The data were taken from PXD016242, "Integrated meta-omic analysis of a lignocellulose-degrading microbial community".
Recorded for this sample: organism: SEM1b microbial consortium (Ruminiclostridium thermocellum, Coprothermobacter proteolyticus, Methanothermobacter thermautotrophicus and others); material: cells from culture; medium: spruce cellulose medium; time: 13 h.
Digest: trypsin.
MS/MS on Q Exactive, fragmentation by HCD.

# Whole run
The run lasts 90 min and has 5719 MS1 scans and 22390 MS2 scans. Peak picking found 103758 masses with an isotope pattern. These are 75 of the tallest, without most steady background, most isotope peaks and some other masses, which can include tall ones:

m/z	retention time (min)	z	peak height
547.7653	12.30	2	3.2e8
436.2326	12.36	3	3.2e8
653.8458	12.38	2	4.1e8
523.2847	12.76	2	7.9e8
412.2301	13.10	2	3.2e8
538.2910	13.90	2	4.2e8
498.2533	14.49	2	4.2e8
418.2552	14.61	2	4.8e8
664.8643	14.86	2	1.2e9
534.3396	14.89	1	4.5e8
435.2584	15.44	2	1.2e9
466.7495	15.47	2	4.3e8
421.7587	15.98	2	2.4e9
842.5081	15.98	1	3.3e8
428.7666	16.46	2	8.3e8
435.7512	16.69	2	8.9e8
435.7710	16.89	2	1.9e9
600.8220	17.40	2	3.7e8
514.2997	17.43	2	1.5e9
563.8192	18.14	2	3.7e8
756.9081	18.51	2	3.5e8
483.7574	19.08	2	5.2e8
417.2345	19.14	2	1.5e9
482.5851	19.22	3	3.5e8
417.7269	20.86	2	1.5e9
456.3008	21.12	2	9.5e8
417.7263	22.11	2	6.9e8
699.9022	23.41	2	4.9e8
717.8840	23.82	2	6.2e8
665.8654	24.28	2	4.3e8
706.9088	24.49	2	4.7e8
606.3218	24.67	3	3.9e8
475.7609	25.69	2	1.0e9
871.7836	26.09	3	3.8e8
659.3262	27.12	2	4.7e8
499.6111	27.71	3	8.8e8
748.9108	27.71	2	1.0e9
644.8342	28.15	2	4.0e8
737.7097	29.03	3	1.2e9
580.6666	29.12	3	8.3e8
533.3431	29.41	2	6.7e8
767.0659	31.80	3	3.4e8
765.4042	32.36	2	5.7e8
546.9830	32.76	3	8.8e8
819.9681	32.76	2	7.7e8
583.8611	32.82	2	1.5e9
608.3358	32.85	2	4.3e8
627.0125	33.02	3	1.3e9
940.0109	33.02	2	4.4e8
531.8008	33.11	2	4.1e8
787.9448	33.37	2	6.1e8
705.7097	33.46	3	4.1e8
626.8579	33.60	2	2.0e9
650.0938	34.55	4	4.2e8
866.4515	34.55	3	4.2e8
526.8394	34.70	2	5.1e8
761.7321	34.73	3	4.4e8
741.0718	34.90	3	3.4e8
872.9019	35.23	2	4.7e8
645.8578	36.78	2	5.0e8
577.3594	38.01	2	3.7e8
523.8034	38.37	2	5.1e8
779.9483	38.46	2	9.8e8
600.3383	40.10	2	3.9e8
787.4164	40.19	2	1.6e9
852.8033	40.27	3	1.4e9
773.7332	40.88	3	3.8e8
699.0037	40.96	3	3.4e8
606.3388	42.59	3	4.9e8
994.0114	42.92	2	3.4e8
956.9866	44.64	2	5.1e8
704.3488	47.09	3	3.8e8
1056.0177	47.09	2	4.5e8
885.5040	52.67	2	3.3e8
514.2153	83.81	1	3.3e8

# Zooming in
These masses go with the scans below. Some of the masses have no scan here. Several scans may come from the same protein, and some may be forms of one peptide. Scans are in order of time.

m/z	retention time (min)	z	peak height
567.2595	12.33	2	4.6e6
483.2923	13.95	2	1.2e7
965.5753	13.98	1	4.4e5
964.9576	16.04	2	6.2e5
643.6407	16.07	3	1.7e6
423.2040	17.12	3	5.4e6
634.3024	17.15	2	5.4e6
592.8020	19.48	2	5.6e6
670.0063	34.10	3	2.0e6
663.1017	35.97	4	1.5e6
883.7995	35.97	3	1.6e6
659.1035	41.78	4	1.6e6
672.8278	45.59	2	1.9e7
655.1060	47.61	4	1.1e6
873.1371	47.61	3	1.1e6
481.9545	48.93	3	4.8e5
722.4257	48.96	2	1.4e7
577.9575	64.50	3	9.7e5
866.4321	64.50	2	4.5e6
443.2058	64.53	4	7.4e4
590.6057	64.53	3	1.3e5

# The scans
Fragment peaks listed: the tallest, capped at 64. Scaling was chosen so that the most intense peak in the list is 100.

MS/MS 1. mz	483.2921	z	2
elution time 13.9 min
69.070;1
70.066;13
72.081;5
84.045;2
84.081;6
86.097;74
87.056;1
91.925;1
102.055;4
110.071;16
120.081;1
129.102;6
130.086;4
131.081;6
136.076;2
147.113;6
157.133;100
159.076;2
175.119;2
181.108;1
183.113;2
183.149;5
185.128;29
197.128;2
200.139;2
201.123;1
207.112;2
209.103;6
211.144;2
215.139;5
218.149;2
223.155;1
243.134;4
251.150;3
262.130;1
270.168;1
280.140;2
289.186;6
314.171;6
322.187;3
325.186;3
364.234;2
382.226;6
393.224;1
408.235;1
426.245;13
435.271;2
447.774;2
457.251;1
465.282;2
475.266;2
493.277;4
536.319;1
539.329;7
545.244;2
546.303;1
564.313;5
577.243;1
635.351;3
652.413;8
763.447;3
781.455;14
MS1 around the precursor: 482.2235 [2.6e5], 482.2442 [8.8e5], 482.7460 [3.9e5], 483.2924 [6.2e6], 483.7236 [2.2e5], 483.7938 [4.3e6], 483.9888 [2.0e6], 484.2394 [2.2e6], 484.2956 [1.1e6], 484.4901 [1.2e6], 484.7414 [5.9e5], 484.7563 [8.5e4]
Best hit: AIEIIHAAK [confident]
Protein: Pseudaminic acid synthase (Cthe_2229, A3DHK2, Acetivibrio thermocellus)
Fragment assignments: 84.045 imm. E-18, 84.081 imm. K-17, 86.097 imm. L/I, 102.055 imm. E, 110.071 imm. H, 129.102 y1-18, 130.086 y1-17, 147.113 y1, 157.133 a2, 181.108 internal-HA-28, 185.128 b2, 200.139 y2-18, 201.123 y2-17, 209.103 internal-HA, 215.139 internal-IE-28, 218.149 y2, 223.155 internal-IH-28, 243.134 internal-IE, 251.150 internal-IH, 270.168 y5^2, 280.140 internal-HAA, 289.186 y3, 314.171 b3, 322.187 internal-IHA, 364.234 internal-IIH, 382.226 y7-18^2, 393.224 internal-IHAA, 408.235 y4-18, 426.245 y4, 435.271 internal-IIHA, 447.774 y8^2, 493.277 internal-EIIH, 539.329 y5, 652.413 y6, 763.447 y7-18, 781.455 y7

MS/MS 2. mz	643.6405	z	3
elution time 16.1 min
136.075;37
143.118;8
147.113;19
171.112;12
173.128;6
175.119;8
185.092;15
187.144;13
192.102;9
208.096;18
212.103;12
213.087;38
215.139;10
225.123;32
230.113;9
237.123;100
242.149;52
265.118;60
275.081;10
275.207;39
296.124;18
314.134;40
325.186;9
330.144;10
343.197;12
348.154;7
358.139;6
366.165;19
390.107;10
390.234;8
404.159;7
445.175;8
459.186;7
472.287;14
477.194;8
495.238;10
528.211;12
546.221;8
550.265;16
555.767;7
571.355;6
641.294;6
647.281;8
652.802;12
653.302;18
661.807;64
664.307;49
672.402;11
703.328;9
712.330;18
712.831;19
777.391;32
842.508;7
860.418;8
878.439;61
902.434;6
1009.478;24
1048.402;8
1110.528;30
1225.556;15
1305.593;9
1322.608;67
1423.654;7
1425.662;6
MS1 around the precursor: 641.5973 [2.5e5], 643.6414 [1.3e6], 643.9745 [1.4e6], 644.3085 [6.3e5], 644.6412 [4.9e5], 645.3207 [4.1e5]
Best hit: IQTYTPDTMTINC(+57.02)DKK [confident]
Protein: Pseudaminic acid synthase (Cthe_2229, A3DHK2, Acetivibrio thermocellus)
Fragment assignments: 136.075 imm. Y, 147.113 y1, 185.092 internal-PD-28, 187.144 internal-TI-28, 212.103 internal-QT-18, 213.087 internal-PD, 215.139 internal-TI, 225.123 b2-17, 230.113 internal-QT, 237.123 internal-TY-28, 242.149 b2, 265.118 internal-TY, 275.081 internal-NC(+57.02), 275.207 y2, 296.124 internal-TPD-18, 314.134 internal-TPD, 325.186 b3-18, 343.197 b3, 348.154 internal-TYT-18, 366.165 internal-TYT, 390.107 internal-NC(+57.02)D, 390.234 y3, 404.159 internal-C(+57.02)DK, 445.175 internal-PDTM, 477.194 internal-YTPD, 546.221 internal-PDTMT, 550.265 y4, 555.767 y9^2, 647.281 y5-17, 652.802 y11-18^2, 653.302 y11-18^2 isotope, 661.807 y11^2, 664.307 y5, 703.328 y12-18^2, 712.330 y12^2, 712.831 y12^2 isotope, 777.391 y6, 878.439 y7, 1009.478 y8, 1110.528 y9, 1225.556 y10, 1322.608 y11, 1423.654 y12

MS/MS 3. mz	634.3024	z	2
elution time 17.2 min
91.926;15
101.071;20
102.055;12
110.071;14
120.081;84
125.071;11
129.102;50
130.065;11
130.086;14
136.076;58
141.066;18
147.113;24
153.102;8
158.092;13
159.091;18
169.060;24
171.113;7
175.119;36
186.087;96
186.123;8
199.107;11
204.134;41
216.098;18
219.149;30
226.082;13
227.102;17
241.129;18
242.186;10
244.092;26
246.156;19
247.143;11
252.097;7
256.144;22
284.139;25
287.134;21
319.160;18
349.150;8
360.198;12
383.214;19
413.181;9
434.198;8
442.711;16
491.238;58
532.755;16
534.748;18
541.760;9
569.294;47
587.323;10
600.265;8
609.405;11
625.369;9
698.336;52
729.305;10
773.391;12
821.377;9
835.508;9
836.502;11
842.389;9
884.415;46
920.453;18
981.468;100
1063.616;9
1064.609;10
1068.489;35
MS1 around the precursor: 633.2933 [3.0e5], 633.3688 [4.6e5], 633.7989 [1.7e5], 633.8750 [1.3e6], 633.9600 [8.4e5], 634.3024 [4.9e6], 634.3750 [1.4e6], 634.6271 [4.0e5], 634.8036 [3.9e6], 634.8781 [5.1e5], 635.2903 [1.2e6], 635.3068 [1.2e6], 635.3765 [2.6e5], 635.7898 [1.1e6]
Best hit: ANTPWEWHAR [confident]
Protein: Pseudaminic acid synthase (Cthe_2229, A3DHK2, Acetivibrio thermocellus)
Fragment assignments: 102.055 imm. E, 110.071 imm. H, 158.092 a2, 159.091 imm. W, 169.060 b2-17, 171.113 internal-TP-28, 175.119 y1, 186.087 b2, 199.107 internal-TP, 216.098 internal-NT, 246.156 y2, 256.144 internal-PW-28, 284.139 internal-PW, 287.134 b3, 383.214 y3, 413.181 internal-PWE, 434.198 y6-17^2, 442.711 y6^2, 491.238 y7^2, 532.755 y8-18^2, 541.760 y8^2, 569.294 y4, 698.336 y5, 884.415 y6, 981.468 y7
Looks chimeric with: VFNENEVPEIEQHC(+57.02)R (3+, m/z 633.96): 247.143 b2, 600.265 y4, 729.305 y5, 842.389 y6, 1068.489 y8

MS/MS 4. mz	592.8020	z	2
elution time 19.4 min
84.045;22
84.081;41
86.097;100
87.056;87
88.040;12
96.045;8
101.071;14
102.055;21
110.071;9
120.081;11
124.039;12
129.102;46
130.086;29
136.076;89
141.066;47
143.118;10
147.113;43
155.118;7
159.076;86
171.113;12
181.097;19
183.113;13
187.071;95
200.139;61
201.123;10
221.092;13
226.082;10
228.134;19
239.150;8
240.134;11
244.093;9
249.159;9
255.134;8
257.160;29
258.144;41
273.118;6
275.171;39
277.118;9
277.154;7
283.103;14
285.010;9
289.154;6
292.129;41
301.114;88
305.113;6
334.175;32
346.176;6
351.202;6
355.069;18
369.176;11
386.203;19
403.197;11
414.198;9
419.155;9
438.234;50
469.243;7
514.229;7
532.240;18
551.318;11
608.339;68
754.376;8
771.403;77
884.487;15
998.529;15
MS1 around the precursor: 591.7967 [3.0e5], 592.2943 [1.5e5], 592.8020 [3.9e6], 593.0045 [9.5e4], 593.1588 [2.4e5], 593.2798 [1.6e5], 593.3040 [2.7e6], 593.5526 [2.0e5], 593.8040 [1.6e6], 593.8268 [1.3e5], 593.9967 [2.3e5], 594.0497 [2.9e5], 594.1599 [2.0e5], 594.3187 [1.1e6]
Best hit: GENLYGLYQK [confident]
Protein: Pseudaminic acid synthase (Cthe_2229, A3DHK2, Acetivibrio thermocellus)
Fragment assignments: 84.045 imm. E-18, 84.081 imm. K-17, 86.097 imm. L/I, 87.056 imm. N, 101.071 imm. Q, 102.055 imm. E, 129.102 y1-18, 130.086 y1-17, 136.076 imm. Y, 143.118 internal-GL-28, 147.113 y1, 159.076 a2, 171.113 internal-GL, 187.071 b2, 200.139 internal-NL-28, 221.092 internal-YG, 226.082 internal-EN-18, 228.134 internal-NL, 244.093 internal-EN, 249.159 internal-LY-28, 257.160 y2-18, 258.144 y2-17, 273.118 a3, 275.171 y2, 277.154 internal-LY, 283.103 b3-18, 292.129 internal-YQ, 301.114 b3, 334.175 internal-LYG, 386.203 y6^2, 414.198 b4, 438.234 y3, 551.318 y4, 608.339 y5, 754.376 y6-17, 771.403 y6, 884.487 y7, 998.529 y8

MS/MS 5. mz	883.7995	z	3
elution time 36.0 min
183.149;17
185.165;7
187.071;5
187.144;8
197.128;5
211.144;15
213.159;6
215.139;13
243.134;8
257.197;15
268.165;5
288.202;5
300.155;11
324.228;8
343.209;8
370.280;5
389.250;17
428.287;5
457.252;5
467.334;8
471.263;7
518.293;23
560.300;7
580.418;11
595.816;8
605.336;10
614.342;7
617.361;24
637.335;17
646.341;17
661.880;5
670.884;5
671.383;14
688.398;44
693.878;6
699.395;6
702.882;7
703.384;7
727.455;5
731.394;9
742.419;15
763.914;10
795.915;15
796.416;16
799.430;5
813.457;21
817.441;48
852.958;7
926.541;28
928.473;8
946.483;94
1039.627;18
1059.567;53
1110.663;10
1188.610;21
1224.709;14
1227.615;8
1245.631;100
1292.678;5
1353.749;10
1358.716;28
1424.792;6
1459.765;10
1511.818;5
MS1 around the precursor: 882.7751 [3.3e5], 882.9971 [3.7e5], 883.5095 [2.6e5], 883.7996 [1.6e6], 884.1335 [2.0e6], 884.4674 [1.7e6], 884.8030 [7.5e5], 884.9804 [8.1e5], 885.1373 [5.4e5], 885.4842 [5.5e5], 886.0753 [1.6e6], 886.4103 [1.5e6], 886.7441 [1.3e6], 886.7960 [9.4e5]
Best hit: KKPIIM(+15.99)STGM(+15.99)ATLGEIEEAVETIR [confident]
Protein: Pseudaminic acid synthase (Cthe_2229, A3DHK2, Acetivibrio thermocellus)
Fragment assignments: 183.149 internal-PI-28, 187.071 internal-GE, 187.144 internal-TL-28, 197.128 internal-TL-18, 211.144 internal-PI, 215.139 internal-TL, 243.134 internal-EI, 257.197 b2, 288.202 y2, 300.155 internal-LGE, 324.228 internal-PII, 389.250 y3, 467.334 b4, 471.263 internal-PIIM(+15.99), 518.293 y4, 560.300 b10^2, 580.418 b5, 595.816 b11^2, 617.361 y5, 637.335 b12-18^2, 646.341 b12^2, 688.398 y6, 693.878 b13-18^2, 702.882 b13^2, 703.384 b13^2 isotope, 727.455 b6, 731.394 b14^2, 795.915 b15^2, 796.416 b15^2 isotope, 799.430 y7-18, 817.441 y7, 928.473 y8-18, 946.483 y8, 1059.567 y9, 1188.610 y10, 1227.615 y11-18, 1245.631 y11, 1358.716 y12, 1459.765 y13

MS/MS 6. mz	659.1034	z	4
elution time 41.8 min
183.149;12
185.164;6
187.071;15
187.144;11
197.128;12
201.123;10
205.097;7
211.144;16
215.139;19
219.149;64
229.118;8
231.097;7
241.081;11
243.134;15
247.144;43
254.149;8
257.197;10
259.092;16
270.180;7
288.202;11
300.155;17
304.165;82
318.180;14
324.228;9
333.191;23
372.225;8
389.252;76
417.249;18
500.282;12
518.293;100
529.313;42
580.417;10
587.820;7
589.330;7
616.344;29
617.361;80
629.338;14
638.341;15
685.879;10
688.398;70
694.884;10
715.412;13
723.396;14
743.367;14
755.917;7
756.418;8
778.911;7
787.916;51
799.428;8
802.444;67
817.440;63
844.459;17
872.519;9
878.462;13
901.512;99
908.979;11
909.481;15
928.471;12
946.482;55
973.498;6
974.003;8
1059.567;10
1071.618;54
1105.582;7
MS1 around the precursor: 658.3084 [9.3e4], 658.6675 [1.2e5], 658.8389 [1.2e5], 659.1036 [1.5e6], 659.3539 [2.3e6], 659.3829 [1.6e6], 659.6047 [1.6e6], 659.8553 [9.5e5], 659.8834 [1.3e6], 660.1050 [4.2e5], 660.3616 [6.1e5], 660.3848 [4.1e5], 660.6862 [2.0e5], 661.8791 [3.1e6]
Against scan 5, the neutral mass is about 15.99 Da lighter. The peaks in common include scan 5's y2, y3, y4, y5, y6, y7, y8 and y9. Shifted by that mass, divided by the ion's charge: that scan's b11^2 to 587.820, b12^2 to 638.341, b13^2 to 694.884, b14^2 to 723.396, b15^2 to 787.916.
Best hit: KKPIIM(+15.99)STGMATLGEIEEAVETIR [possible] or KKPIIMSTGM(+15.99)ATLGEIEEAVETIR [possible]
The peaks do not settle the modification site.
Protein: Pseudaminic acid synthase (Cthe_2229, A3DHK2, Acetivibrio thermocellus)
Fragment assignments under the best match: 183.149 internal-PI-28, 187.071 internal-GE, 187.144 internal-TL-28, 197.128 internal-TL-18, 201.123 internal-VE-28, 211.144 internal-PI, 215.139 internal-TL, 229.118 internal-VE, 231.097 internal-ET, 241.081 internal-EE-18, 243.134 internal-EI, 257.197 b2, 259.092 internal-EE, 288.202 y2, 300.155 internal-LGE, 324.228 internal-PII, 372.225 y3-17, 389.252 y3, 500.282 y4-18, 518.293 y4, 580.417 b5, 587.820 b11^2, 617.361 y5, 629.338 b12-18^2, 638.341 b12^2, 685.879 b13-18^2, 688.398 y6, 694.884 b13^2, 723.396 b14^2, 778.911 b15-18^2, 787.916 b15^2, 799.428 y7-18, 817.440 y7, 844.459 b16^2, 878.462 prec^3, 908.979 b17^2, 909.481 b17^2 isotope, 928.471 y8-18, 946.482 y8, 973.498 b18^2, 974.003 b18^2 isotope, 1059.567 y9

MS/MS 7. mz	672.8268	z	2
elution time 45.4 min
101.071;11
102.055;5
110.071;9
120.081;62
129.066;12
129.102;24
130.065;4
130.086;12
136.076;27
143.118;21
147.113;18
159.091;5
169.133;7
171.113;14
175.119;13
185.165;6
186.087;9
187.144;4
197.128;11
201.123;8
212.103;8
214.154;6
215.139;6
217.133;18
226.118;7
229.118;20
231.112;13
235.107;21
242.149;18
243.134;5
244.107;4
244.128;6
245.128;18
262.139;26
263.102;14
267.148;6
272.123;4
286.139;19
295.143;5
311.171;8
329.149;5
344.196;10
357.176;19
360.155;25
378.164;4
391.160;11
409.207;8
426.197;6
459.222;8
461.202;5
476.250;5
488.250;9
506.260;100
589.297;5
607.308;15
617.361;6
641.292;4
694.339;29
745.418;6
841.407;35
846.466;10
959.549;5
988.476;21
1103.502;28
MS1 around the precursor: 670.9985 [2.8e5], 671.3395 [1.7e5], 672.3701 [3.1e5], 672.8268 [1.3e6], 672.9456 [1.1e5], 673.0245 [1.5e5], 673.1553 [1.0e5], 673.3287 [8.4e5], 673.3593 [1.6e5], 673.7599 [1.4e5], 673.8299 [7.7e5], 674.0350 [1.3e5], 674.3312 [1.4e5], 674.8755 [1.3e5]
Best hit: AGIDFFSTPFDK [confident]
Protein: Pseudaminic acid synthase (Cthe_2229, A3DHK2, Acetivibrio thermocellus)
Fragment assignments: 101.071 a2, 120.081 imm. F, 129.066 b2, 129.102 y1-18, 130.086 y1-17, 143.118 internal-GI-28, 147.113 y1, 171.113 internal-GI, 201.123 internal-ID-28, 214.154 a3, 217.133 internal-PF-28, 229.118 internal-ID, 235.107 internal-FS, 242.149 b3, 244.128 y2-18, 245.128 internal-PF, 262.139 y2, 263.102 internal-DF, 267.148 internal-FF-28, 286.139 internal-GID, 295.143 internal-FF, 357.176 b4, 360.155 internal-PFD, 409.207 y3, 461.202 internal-TPFD, 488.250 y4-18, 506.260 y4, 589.297 y5-18, 607.308 y5, 694.339 y6, 841.407 y7, 988.476 y8, 1103.502 y9

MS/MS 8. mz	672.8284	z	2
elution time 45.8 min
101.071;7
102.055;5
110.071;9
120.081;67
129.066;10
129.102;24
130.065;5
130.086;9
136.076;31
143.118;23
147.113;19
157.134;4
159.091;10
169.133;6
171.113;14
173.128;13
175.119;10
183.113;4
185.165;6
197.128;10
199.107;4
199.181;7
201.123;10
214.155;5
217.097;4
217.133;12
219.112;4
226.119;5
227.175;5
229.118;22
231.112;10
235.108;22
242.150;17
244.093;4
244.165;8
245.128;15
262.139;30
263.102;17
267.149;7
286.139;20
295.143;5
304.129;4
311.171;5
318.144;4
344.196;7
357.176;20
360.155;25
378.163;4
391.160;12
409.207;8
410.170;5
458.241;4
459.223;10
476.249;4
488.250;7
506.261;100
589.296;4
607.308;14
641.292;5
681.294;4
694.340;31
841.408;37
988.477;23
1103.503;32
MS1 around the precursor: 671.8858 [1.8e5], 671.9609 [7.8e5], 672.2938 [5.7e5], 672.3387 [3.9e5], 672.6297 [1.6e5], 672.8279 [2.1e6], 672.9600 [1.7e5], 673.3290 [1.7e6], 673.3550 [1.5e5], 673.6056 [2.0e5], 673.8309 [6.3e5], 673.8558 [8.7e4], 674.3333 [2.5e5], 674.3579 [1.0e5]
Same precursor as scan 7 and at about the same time. Shared peaks include that scan's y2, y3, y4, y5, y6, y7, y8 and y9.
Best hit: AGIDFFSTPFDK [confident]
Protein: Pseudaminic acid synthase (Cthe_2229, A3DHK2, Acetivibrio thermocellus)
Fragment assignments: 101.071 a2, 120.081 imm. F, 129.066 b2, 129.102 y1-18, 130.086 y1-17, 143.118 internal-GI-28, 147.113 y1, 171.113 internal-GI, 199.107 internal-TP, 201.123 internal-ID-28, 214.155 a3, 217.097 internal-FS-18, 217.133 internal-PF-28, 229.118 internal-ID, 235.108 internal-FS, 242.150 b3, 245.128 internal-PF, 262.139 y2, 263.102 internal-DF, 267.149 internal-FF-28, 286.139 internal-GID, 295.143 internal-FF, 357.176 b4, 360.155 internal-PFD, 409.207 y3, 410.170 internal-DFF, 488.250 y4-18, 506.261 y4, 589.296 y5-18, 607.308 y5, 694.340 y6, 841.408 y7, 988.477 y8, 1103.503 y9

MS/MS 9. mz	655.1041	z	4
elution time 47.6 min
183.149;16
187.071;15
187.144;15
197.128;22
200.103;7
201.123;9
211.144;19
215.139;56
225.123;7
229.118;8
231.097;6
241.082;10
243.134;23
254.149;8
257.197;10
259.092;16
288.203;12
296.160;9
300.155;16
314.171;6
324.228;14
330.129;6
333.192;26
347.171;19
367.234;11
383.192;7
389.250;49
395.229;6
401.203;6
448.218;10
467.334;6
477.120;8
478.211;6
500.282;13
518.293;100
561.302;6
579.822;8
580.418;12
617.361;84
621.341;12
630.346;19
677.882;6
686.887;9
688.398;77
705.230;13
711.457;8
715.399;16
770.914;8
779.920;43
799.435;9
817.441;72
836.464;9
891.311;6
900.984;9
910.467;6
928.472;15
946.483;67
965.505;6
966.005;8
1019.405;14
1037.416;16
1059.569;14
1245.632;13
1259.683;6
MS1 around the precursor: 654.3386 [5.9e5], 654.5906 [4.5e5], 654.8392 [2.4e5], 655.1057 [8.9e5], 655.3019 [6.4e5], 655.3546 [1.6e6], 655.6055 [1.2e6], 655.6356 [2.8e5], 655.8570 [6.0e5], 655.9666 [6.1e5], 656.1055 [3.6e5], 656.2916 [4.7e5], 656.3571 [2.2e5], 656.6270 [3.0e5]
Compared with scan 5, this peptide measures about 31.99 Da lighter. Recurring here: scan 5's y3, y4, y5, y6, y7, y8, y9 and y11. Moved by the same mass, divided by the ion's charge: scan 5's b11^2 to 579.822, b12^2 to 630.346, b13^2 to 686.887, b14^2 to 715.399, b15^2 to 779.920.
Best hit: KKPIIMSTGMATLGEIEEAVETIR [confident]
Protein: Pseudaminic acid synthase (Cthe_2229, A3DHK2, Acetivibrio thermocellus)
Fragment assignments: 183.149 internal-PI-28, 187.071 internal-GE, 187.144 internal-TL-28, 197.128 internal-TL-18, 201.123 internal-VE-28, 211.144 internal-PI, 215.139 internal-TL, 225.123 internal-EI-18, 229.118 internal-VE, 231.097 internal-ET, 241.082 internal-EE-18, 243.134 internal-EI, 257.197 b2, 259.092 internal-EE, 288.203 y2, 300.155 internal-LGE, 324.228 internal-PII, 330.129 internal-EEA, 389.250 y3, 401.203 internal-TLGE, 467.334 b4, 500.282 y4-18, 518.293 y4, 579.822 b11^2, 580.418 b5, 617.361 y5, 621.341 b12-18^2, 630.346 b12^2, 677.882 b13-18^2, 686.887 b13^2, 688.398 y6, 711.457 b6, 715.399 b14^2, 770.914 b15-18^2, 779.920 b15^2, 799.435 y7-18, 817.441 y7, 836.464 b16^2, 900.984 b17^2, 910.467 y17^2, 928.472 y8-18, 946.483 y8, 965.505 b18^2, 966.005 b18^2 isotope, 1059.569 y9, 1245.632 y11, 1259.683 b12

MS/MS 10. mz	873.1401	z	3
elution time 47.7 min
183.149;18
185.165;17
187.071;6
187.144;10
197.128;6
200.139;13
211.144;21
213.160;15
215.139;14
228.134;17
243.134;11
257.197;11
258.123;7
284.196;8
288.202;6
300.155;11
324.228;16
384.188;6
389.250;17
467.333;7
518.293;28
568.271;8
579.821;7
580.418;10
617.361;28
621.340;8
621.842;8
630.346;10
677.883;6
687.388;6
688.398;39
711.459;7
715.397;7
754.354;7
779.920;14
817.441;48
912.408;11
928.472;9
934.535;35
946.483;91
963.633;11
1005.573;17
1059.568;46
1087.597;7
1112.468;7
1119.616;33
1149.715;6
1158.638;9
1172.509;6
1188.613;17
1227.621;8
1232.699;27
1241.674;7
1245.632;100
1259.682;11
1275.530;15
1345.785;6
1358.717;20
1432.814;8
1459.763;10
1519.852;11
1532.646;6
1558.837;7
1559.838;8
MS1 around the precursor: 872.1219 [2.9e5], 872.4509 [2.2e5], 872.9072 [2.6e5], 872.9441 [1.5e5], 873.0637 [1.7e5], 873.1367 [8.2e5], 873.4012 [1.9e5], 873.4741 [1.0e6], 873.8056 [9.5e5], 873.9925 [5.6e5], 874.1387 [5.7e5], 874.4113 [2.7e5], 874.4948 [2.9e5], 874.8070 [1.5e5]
Same neutral mass as scan 9, at another charge and at about the same time. Shared peaks include scan 9's y3, y4, y5, y6, y7, y8, y9 and y11.
Best hit: KKPIIMSTGMATLGEIEEAVETIR [confident]
Protein: Pseudaminic acid synthase (Cthe_2229, A3DHK2, Acetivibrio thermocellus)
Fragment assignments: 183.149 internal-PI-28, 187.071 internal-GE, 187.144 internal-TL-28, 197.128 internal-TL-18, 211.144 internal-PI, 215.139 internal-TL, 243.134 internal-EI, 257.197 b2, 288.202 y2, 300.155 internal-LGE, 324.228 internal-PII, 389.250 y3, 467.333 b4, 518.293 y4, 579.821 b11^2, 580.418 b5, 617.361 y5, 621.340 b12-18^2, 621.842 b12-18^2 isotope, 630.346 b12^2, 677.883 b13-18^2, 688.398 y6, 711.459 b6, 715.397 b14^2, 779.920 b15^2, 817.441 y7, 928.472 y8-18, 946.483 y8, 1059.568 y9, 1087.597 b10, 1158.638 b11, 1188.613 y10, 1227.621 y11-18, 1241.674 b12-18, 1245.632 y11, 1259.682 b12, 1358.717 y12, 1459.763 y13, 1558.837 b15, 1559.838 b15 isotope

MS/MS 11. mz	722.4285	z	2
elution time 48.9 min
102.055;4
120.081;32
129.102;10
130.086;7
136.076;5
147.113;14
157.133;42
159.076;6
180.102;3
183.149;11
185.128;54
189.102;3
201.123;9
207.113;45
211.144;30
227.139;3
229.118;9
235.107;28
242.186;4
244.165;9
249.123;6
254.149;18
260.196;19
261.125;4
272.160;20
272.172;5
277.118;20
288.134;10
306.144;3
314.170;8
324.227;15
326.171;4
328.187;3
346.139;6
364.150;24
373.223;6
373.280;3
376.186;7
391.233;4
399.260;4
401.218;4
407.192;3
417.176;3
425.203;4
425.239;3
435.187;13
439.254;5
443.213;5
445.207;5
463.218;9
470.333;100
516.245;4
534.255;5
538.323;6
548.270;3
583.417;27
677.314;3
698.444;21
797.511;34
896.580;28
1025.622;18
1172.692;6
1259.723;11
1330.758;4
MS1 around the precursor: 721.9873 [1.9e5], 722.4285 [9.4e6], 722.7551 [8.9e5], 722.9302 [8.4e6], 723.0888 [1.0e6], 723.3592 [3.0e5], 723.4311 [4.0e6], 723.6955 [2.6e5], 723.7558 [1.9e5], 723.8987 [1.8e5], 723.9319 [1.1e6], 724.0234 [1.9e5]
Best hit: IASFEVVDIPLIK [confident]
Protein: Pseudaminic acid synthase (Cthe_2229, A3DHK2, Acetivibrio thermocellus)
Fragment assignments: 102.055 imm. E, 120.081 imm. F, 129.102 y1-18, 130.086 y1-17, 147.113 y1, 157.133 a2, 159.076 internal-AS, 183.149 internal-IP-28, 185.128 b2, 201.123 internal-EV-28, 207.113 internal-SF-28, 211.144 internal-IP, 229.118 internal-EV, 235.107 internal-SF, 242.186 y2-18, 244.165 a3, 249.123 internal-FE-28, 254.149 b3-18, 260.196 y2, 272.160 b3, 277.118 internal-FE, 288.134 internal-ASF-18, 306.144 internal-ASF, 314.170 internal-VVD, 324.227 internal-IPL, 326.171 internal-DIP, 328.187 internal-EVV, 346.139 internal-SFE-18, 364.150 internal-SFE, 373.280 y3, 376.186 internal-FEV, 399.260 y7^2, 401.218 b4-18, 425.239 internal-VDIP, 435.187 internal-ASFE, 439.254 internal-DIPL, 443.213 internal-EVVD, 463.218 internal-SFEV, 470.333 y4, 548.270 b5, 583.417 y5, 698.444 y6, 797.511 y7, 896.580 y8, 1025.622 y9, 1172.692 y10, 1259.723 y11, 1330.758 y12

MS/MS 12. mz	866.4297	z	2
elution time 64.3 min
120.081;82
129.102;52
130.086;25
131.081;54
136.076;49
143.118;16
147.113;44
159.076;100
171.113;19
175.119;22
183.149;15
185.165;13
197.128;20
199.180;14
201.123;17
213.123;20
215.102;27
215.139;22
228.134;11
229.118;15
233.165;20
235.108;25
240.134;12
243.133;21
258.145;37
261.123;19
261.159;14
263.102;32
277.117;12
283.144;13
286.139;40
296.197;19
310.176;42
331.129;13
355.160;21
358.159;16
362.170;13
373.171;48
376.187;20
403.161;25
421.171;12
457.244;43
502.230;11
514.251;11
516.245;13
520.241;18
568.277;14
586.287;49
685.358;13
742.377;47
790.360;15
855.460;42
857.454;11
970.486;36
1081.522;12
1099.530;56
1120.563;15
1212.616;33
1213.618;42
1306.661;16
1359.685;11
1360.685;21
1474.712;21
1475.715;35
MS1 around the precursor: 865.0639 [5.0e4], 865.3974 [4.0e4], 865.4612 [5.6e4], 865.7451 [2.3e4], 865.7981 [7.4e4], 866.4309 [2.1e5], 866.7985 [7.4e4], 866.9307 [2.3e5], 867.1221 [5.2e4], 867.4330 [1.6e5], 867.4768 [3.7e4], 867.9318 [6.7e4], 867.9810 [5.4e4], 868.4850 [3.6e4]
Best hit: SAVDFLEDLGVEFYK [confident]
Protein: Pseudaminic acid synthase (Cthe_2229, A3DHK2, Acetivibrio thermocellus)
Fragment assignments: 120.081 imm. F, 129.102 y1-18, 130.086 y1-17, 131.081 a2, 136.076 imm. Y, 143.118 internal-AV-28, 147.113 y1, 159.076 b2, 171.113 internal-AV, 201.123 internal-DL-28, 215.102 internal-VD, 215.139 internal-LE-28, 229.118 internal-DL, 233.165 internal-FL-28, 235.108 internal-DF-28, 240.134 b3-18, 243.133 internal-LE, 258.145 b3, 261.159 internal-FL, 263.102 internal-DF, 277.117 internal-EF, 286.139 internal-AVD, 310.176 y2, 355.160 b4-18, 358.159 internal-LED, 362.170 internal-VDF, 373.171 b4, 376.187 internal-DFL, 457.244 y3, 502.230 b5-18, 520.241 b5, 568.277 y4-18, 586.287 y4, 685.358 y5, 742.377 y6, 855.460 y7, 970.486 y8, 1081.522 y9-18, 1099.530 y9, 1212.616 y10, 1213.618 y10 isotope, 1359.685 y11, 1474.712 y12, 1475.715 y12 isotope

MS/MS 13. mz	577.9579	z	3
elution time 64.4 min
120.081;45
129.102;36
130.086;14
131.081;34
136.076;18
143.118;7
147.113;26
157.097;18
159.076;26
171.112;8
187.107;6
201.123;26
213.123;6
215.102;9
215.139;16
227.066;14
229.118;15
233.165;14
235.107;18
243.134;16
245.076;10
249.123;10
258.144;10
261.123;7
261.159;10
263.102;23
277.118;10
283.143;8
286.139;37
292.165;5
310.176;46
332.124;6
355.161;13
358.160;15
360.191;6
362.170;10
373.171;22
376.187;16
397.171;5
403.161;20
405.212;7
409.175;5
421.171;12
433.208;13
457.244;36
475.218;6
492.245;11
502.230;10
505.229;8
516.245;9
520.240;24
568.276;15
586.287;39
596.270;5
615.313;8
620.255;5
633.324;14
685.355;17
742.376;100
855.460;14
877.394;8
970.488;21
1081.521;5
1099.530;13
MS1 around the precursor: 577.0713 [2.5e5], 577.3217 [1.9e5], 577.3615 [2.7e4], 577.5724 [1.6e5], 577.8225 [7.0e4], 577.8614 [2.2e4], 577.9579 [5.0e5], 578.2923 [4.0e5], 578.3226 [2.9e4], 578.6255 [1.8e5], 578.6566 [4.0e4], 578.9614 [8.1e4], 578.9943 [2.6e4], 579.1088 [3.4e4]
Same neutral mass as scan 12, in a different charge state and at about the same time. Recurring here: that scan's y2, y3, y4, y5, y6, y7, y8 and y9.
Best hit: SAVDFLEDLGVEFYK [probable]
Protein: Pseudaminic acid synthase (Cthe_2229, A3DHK2, Acetivibrio thermocellus)
Fragment assignments: 120.081 imm. F, 129.102 y1-18, 130.086 y1-17, 131.081 a2, 136.076 imm. Y, 143.118 internal-AV-28, 147.113 y1, 157.097 internal-GV, 159.076 b2, 171.112 internal-AV, 187.107 internal-VD-28, 201.123 internal-DL-28, 215.102 internal-VD, 215.139 internal-LE-28, 227.066 internal-ED-18, 229.118 internal-DL, 233.165 internal-FL-28, 235.107 internal-DF-28, 243.134 internal-LE, 245.076 internal-ED, 249.123 internal-EF-28, 258.144 b3, 261.159 internal-FL, 263.102 internal-DF, 277.118 internal-EF, 286.139 internal-AVD, 292.165 y2-18, 310.176 y2, 355.161 b4-18, 358.160 internal-LED, 362.170 internal-VDF, 373.171 b4, 376.187 internal-DFL, 433.208 internal-AVDF, 457.244 y3, 492.245 a5, 502.230 b5-18, 505.229 internal-DFLE, 520.240 b5, 568.276 y4-18, 586.287 y4, 615.313 b6-18, 633.324 b6, 685.355 y5, 742.376 y6, 855.460 y7, 877.394 b8, 970.488 y8, 1081.521 y9-18, 1099.530 y9

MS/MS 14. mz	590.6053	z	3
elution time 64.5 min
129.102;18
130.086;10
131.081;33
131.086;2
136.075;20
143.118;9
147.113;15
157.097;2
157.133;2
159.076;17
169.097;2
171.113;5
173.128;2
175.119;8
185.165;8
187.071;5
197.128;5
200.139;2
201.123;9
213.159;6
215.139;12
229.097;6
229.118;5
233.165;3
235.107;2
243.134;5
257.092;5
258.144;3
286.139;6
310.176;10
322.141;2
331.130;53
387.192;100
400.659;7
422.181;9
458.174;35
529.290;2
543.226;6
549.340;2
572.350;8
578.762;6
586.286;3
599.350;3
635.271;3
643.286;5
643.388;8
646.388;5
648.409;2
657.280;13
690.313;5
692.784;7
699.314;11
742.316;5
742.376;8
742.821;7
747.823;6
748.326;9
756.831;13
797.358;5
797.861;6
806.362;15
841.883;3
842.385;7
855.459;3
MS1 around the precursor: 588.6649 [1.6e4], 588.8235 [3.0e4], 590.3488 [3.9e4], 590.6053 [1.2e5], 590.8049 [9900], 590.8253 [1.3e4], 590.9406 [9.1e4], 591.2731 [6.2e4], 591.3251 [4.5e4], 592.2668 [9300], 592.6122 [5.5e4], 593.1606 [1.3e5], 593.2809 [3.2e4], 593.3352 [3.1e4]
Against scan 13, the neutral mass is about 37.94 Da heavier. Recurring here: scan 13's b2, b3, y1, y2, y4, y6 and y7.
Best hit: SAVDFLEDLGVEFYK and a potassium ion in place of a proton (+37.956 Da), position not fixed by the fragments [probable]
Protein: Pseudaminic acid synthase (Cthe_2229, A3DHK2, Acetivibrio thermocellus)
Fragment assignments: 129.102 y1-18, 130.086 y1-17, 131.081 a2, 136.075 imm. Y, 147.113 y1, 159.076 b2, 258.144 b3, 286.139 internal-AVD, 310.176 y2, 586.286 y4, 690.313 y11-18^2, 742.376 y6, 747.823 y12-18^2, 748.326 y12-17^2, 756.831 y12^2, 797.358 y13-18^2, 797.861 y13-17^2, 806.362 y13^2, 841.883 y14^2, 855.459 y7

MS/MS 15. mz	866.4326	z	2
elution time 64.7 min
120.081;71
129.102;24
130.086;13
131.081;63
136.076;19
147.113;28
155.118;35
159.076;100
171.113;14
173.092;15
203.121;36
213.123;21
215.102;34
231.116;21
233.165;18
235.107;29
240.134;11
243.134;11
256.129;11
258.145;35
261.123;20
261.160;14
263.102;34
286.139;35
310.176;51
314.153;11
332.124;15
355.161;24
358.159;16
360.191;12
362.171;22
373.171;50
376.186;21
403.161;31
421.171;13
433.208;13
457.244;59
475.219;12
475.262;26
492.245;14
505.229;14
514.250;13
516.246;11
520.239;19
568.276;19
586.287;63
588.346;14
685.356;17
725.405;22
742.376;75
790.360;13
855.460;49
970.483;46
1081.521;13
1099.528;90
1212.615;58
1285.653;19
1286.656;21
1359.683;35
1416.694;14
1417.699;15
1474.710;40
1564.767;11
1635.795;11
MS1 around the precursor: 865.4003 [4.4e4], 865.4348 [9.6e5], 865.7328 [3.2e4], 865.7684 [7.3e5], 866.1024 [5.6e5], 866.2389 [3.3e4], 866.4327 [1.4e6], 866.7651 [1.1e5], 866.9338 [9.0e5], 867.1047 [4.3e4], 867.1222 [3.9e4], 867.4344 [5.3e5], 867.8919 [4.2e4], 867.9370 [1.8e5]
The same neutral mass as scan 13, at another charge and at about the same time. The peaks in common include that scan's y2, y3, y4, y5, y6, y7, y8 and y9.
Best hit: SAVDFLEDLGVEFYK [probable]
Protein: Pseudaminic acid synthase (Cthe_2229, A3DHK2, Acetivibrio thermocellus)
Fragment assignments: 120.081 imm. F, 129.102 y1-18, 130.086 y1-17, 131.081 a2, 136.076 imm. Y, 147.113 y1, 159.076 b2, 171.113 internal-AV, 215.102 internal-VD, 233.165 internal-FL-28, 235.107 internal-DF-28, 240.134 b3-18, 243.134 internal-LE, 258.145 b3, 261.160 internal-FL, 263.102 internal-DF, 286.139 internal-AVD, 310.176 y2, 355.161 b4-18, 358.159 internal-LED, 362.171 internal-VDF, 373.171 b4, 376.186 internal-DFL, 433.208 internal-AVDF, 457.244 y3, 492.245 a5, 505.229 internal-DFLE, 520.239 b5, 568.276 y4-18, 586.287 y4, 685.356 y5, 742.376 y6, 855.460 y7, 970.483 y8, 1081.521 y9-18, 1099.528 y9, 1212.615 y10, 1359.683 y11, 1474.710 y12

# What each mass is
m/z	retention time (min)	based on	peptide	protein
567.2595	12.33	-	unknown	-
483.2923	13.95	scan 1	AIEIIHAAK	Pseudaminic acid synthase (A3DHK2)
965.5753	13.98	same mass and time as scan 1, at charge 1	AIEIIHAAK	Pseudaminic acid synthase (A3DHK2)
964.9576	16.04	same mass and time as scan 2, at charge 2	IQTYTPDTMTINC(+57.02)DKK	Pseudaminic acid synthase (A3DHK2)
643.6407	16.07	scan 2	IQTYTPDTMTINC(+57.02)DKK	Pseudaminic acid synthase (A3DHK2)
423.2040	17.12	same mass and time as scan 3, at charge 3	ANTPWEWHAR	Pseudaminic acid synthase (A3DHK2)
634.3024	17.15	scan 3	ANTPWEWHAR	Pseudaminic acid synthase (A3DHK2)
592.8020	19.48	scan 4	GENLYGLYQK	Pseudaminic acid synthase (A3DHK2)
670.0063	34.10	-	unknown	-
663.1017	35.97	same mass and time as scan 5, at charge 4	KKPIIM(+15.99)STGM(+15.99)ATLGEIEEAVETIR	Pseudaminic acid synthase (A3DHK2)
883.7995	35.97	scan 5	KKPIIM(+15.99)STGM(+15.99)ATLGEIEEAVETIR	Pseudaminic acid synthase (A3DHK2)
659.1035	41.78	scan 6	KKPIIM(+15.99)STGMATLGEIEEAVETIR (site uncertain)	Pseudaminic acid synthase (A3DHK2)
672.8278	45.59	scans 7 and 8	AGIDFFSTPFDK	Pseudaminic acid synthase (A3DHK2)
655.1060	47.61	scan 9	KKPIIMSTGMATLGEIEEAVETIR	Pseudaminic acid synthase (A3DHK2)
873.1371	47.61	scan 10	KKPIIMSTGMATLGEIEEAVETIR	Pseudaminic acid synthase (A3DHK2)
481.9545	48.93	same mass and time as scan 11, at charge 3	IASFEVVDIPLIK	Pseudaminic acid synthase (A3DHK2)
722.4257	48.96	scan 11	IASFEVVDIPLIK	Pseudaminic acid synthase (A3DHK2)
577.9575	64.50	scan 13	SAVDFLEDLGVEFYK	Pseudaminic acid synthase (A3DHK2)
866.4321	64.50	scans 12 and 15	SAVDFLEDLGVEFYK	Pseudaminic acid synthase (A3DHK2)
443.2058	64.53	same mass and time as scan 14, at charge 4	SAVDFLEDLGVEFYK + a potassium ion in place of a proton (+37.956 Da) (site open)	Pseudaminic acid synthase (A3DHK2)
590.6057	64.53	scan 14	SAVDFLEDLGVEFYK plus a potassium ion in place of a proton (+37.956 Da), site not determined	Pseudaminic acid synthase (A3DHK2)

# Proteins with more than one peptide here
- Scans 1, 2, 3, 4, 5, 6, 7, 8, 9, 10, 11, 12, 13, 14 and 15: 8 peptides of Pseudaminic acid synthase (Cthe_2229, A3DHK2, Acetivibrio thermocellus). These scans cover residues 36-44, 53-68, 79-98, 106-145 and 151-174 of its 350 residues.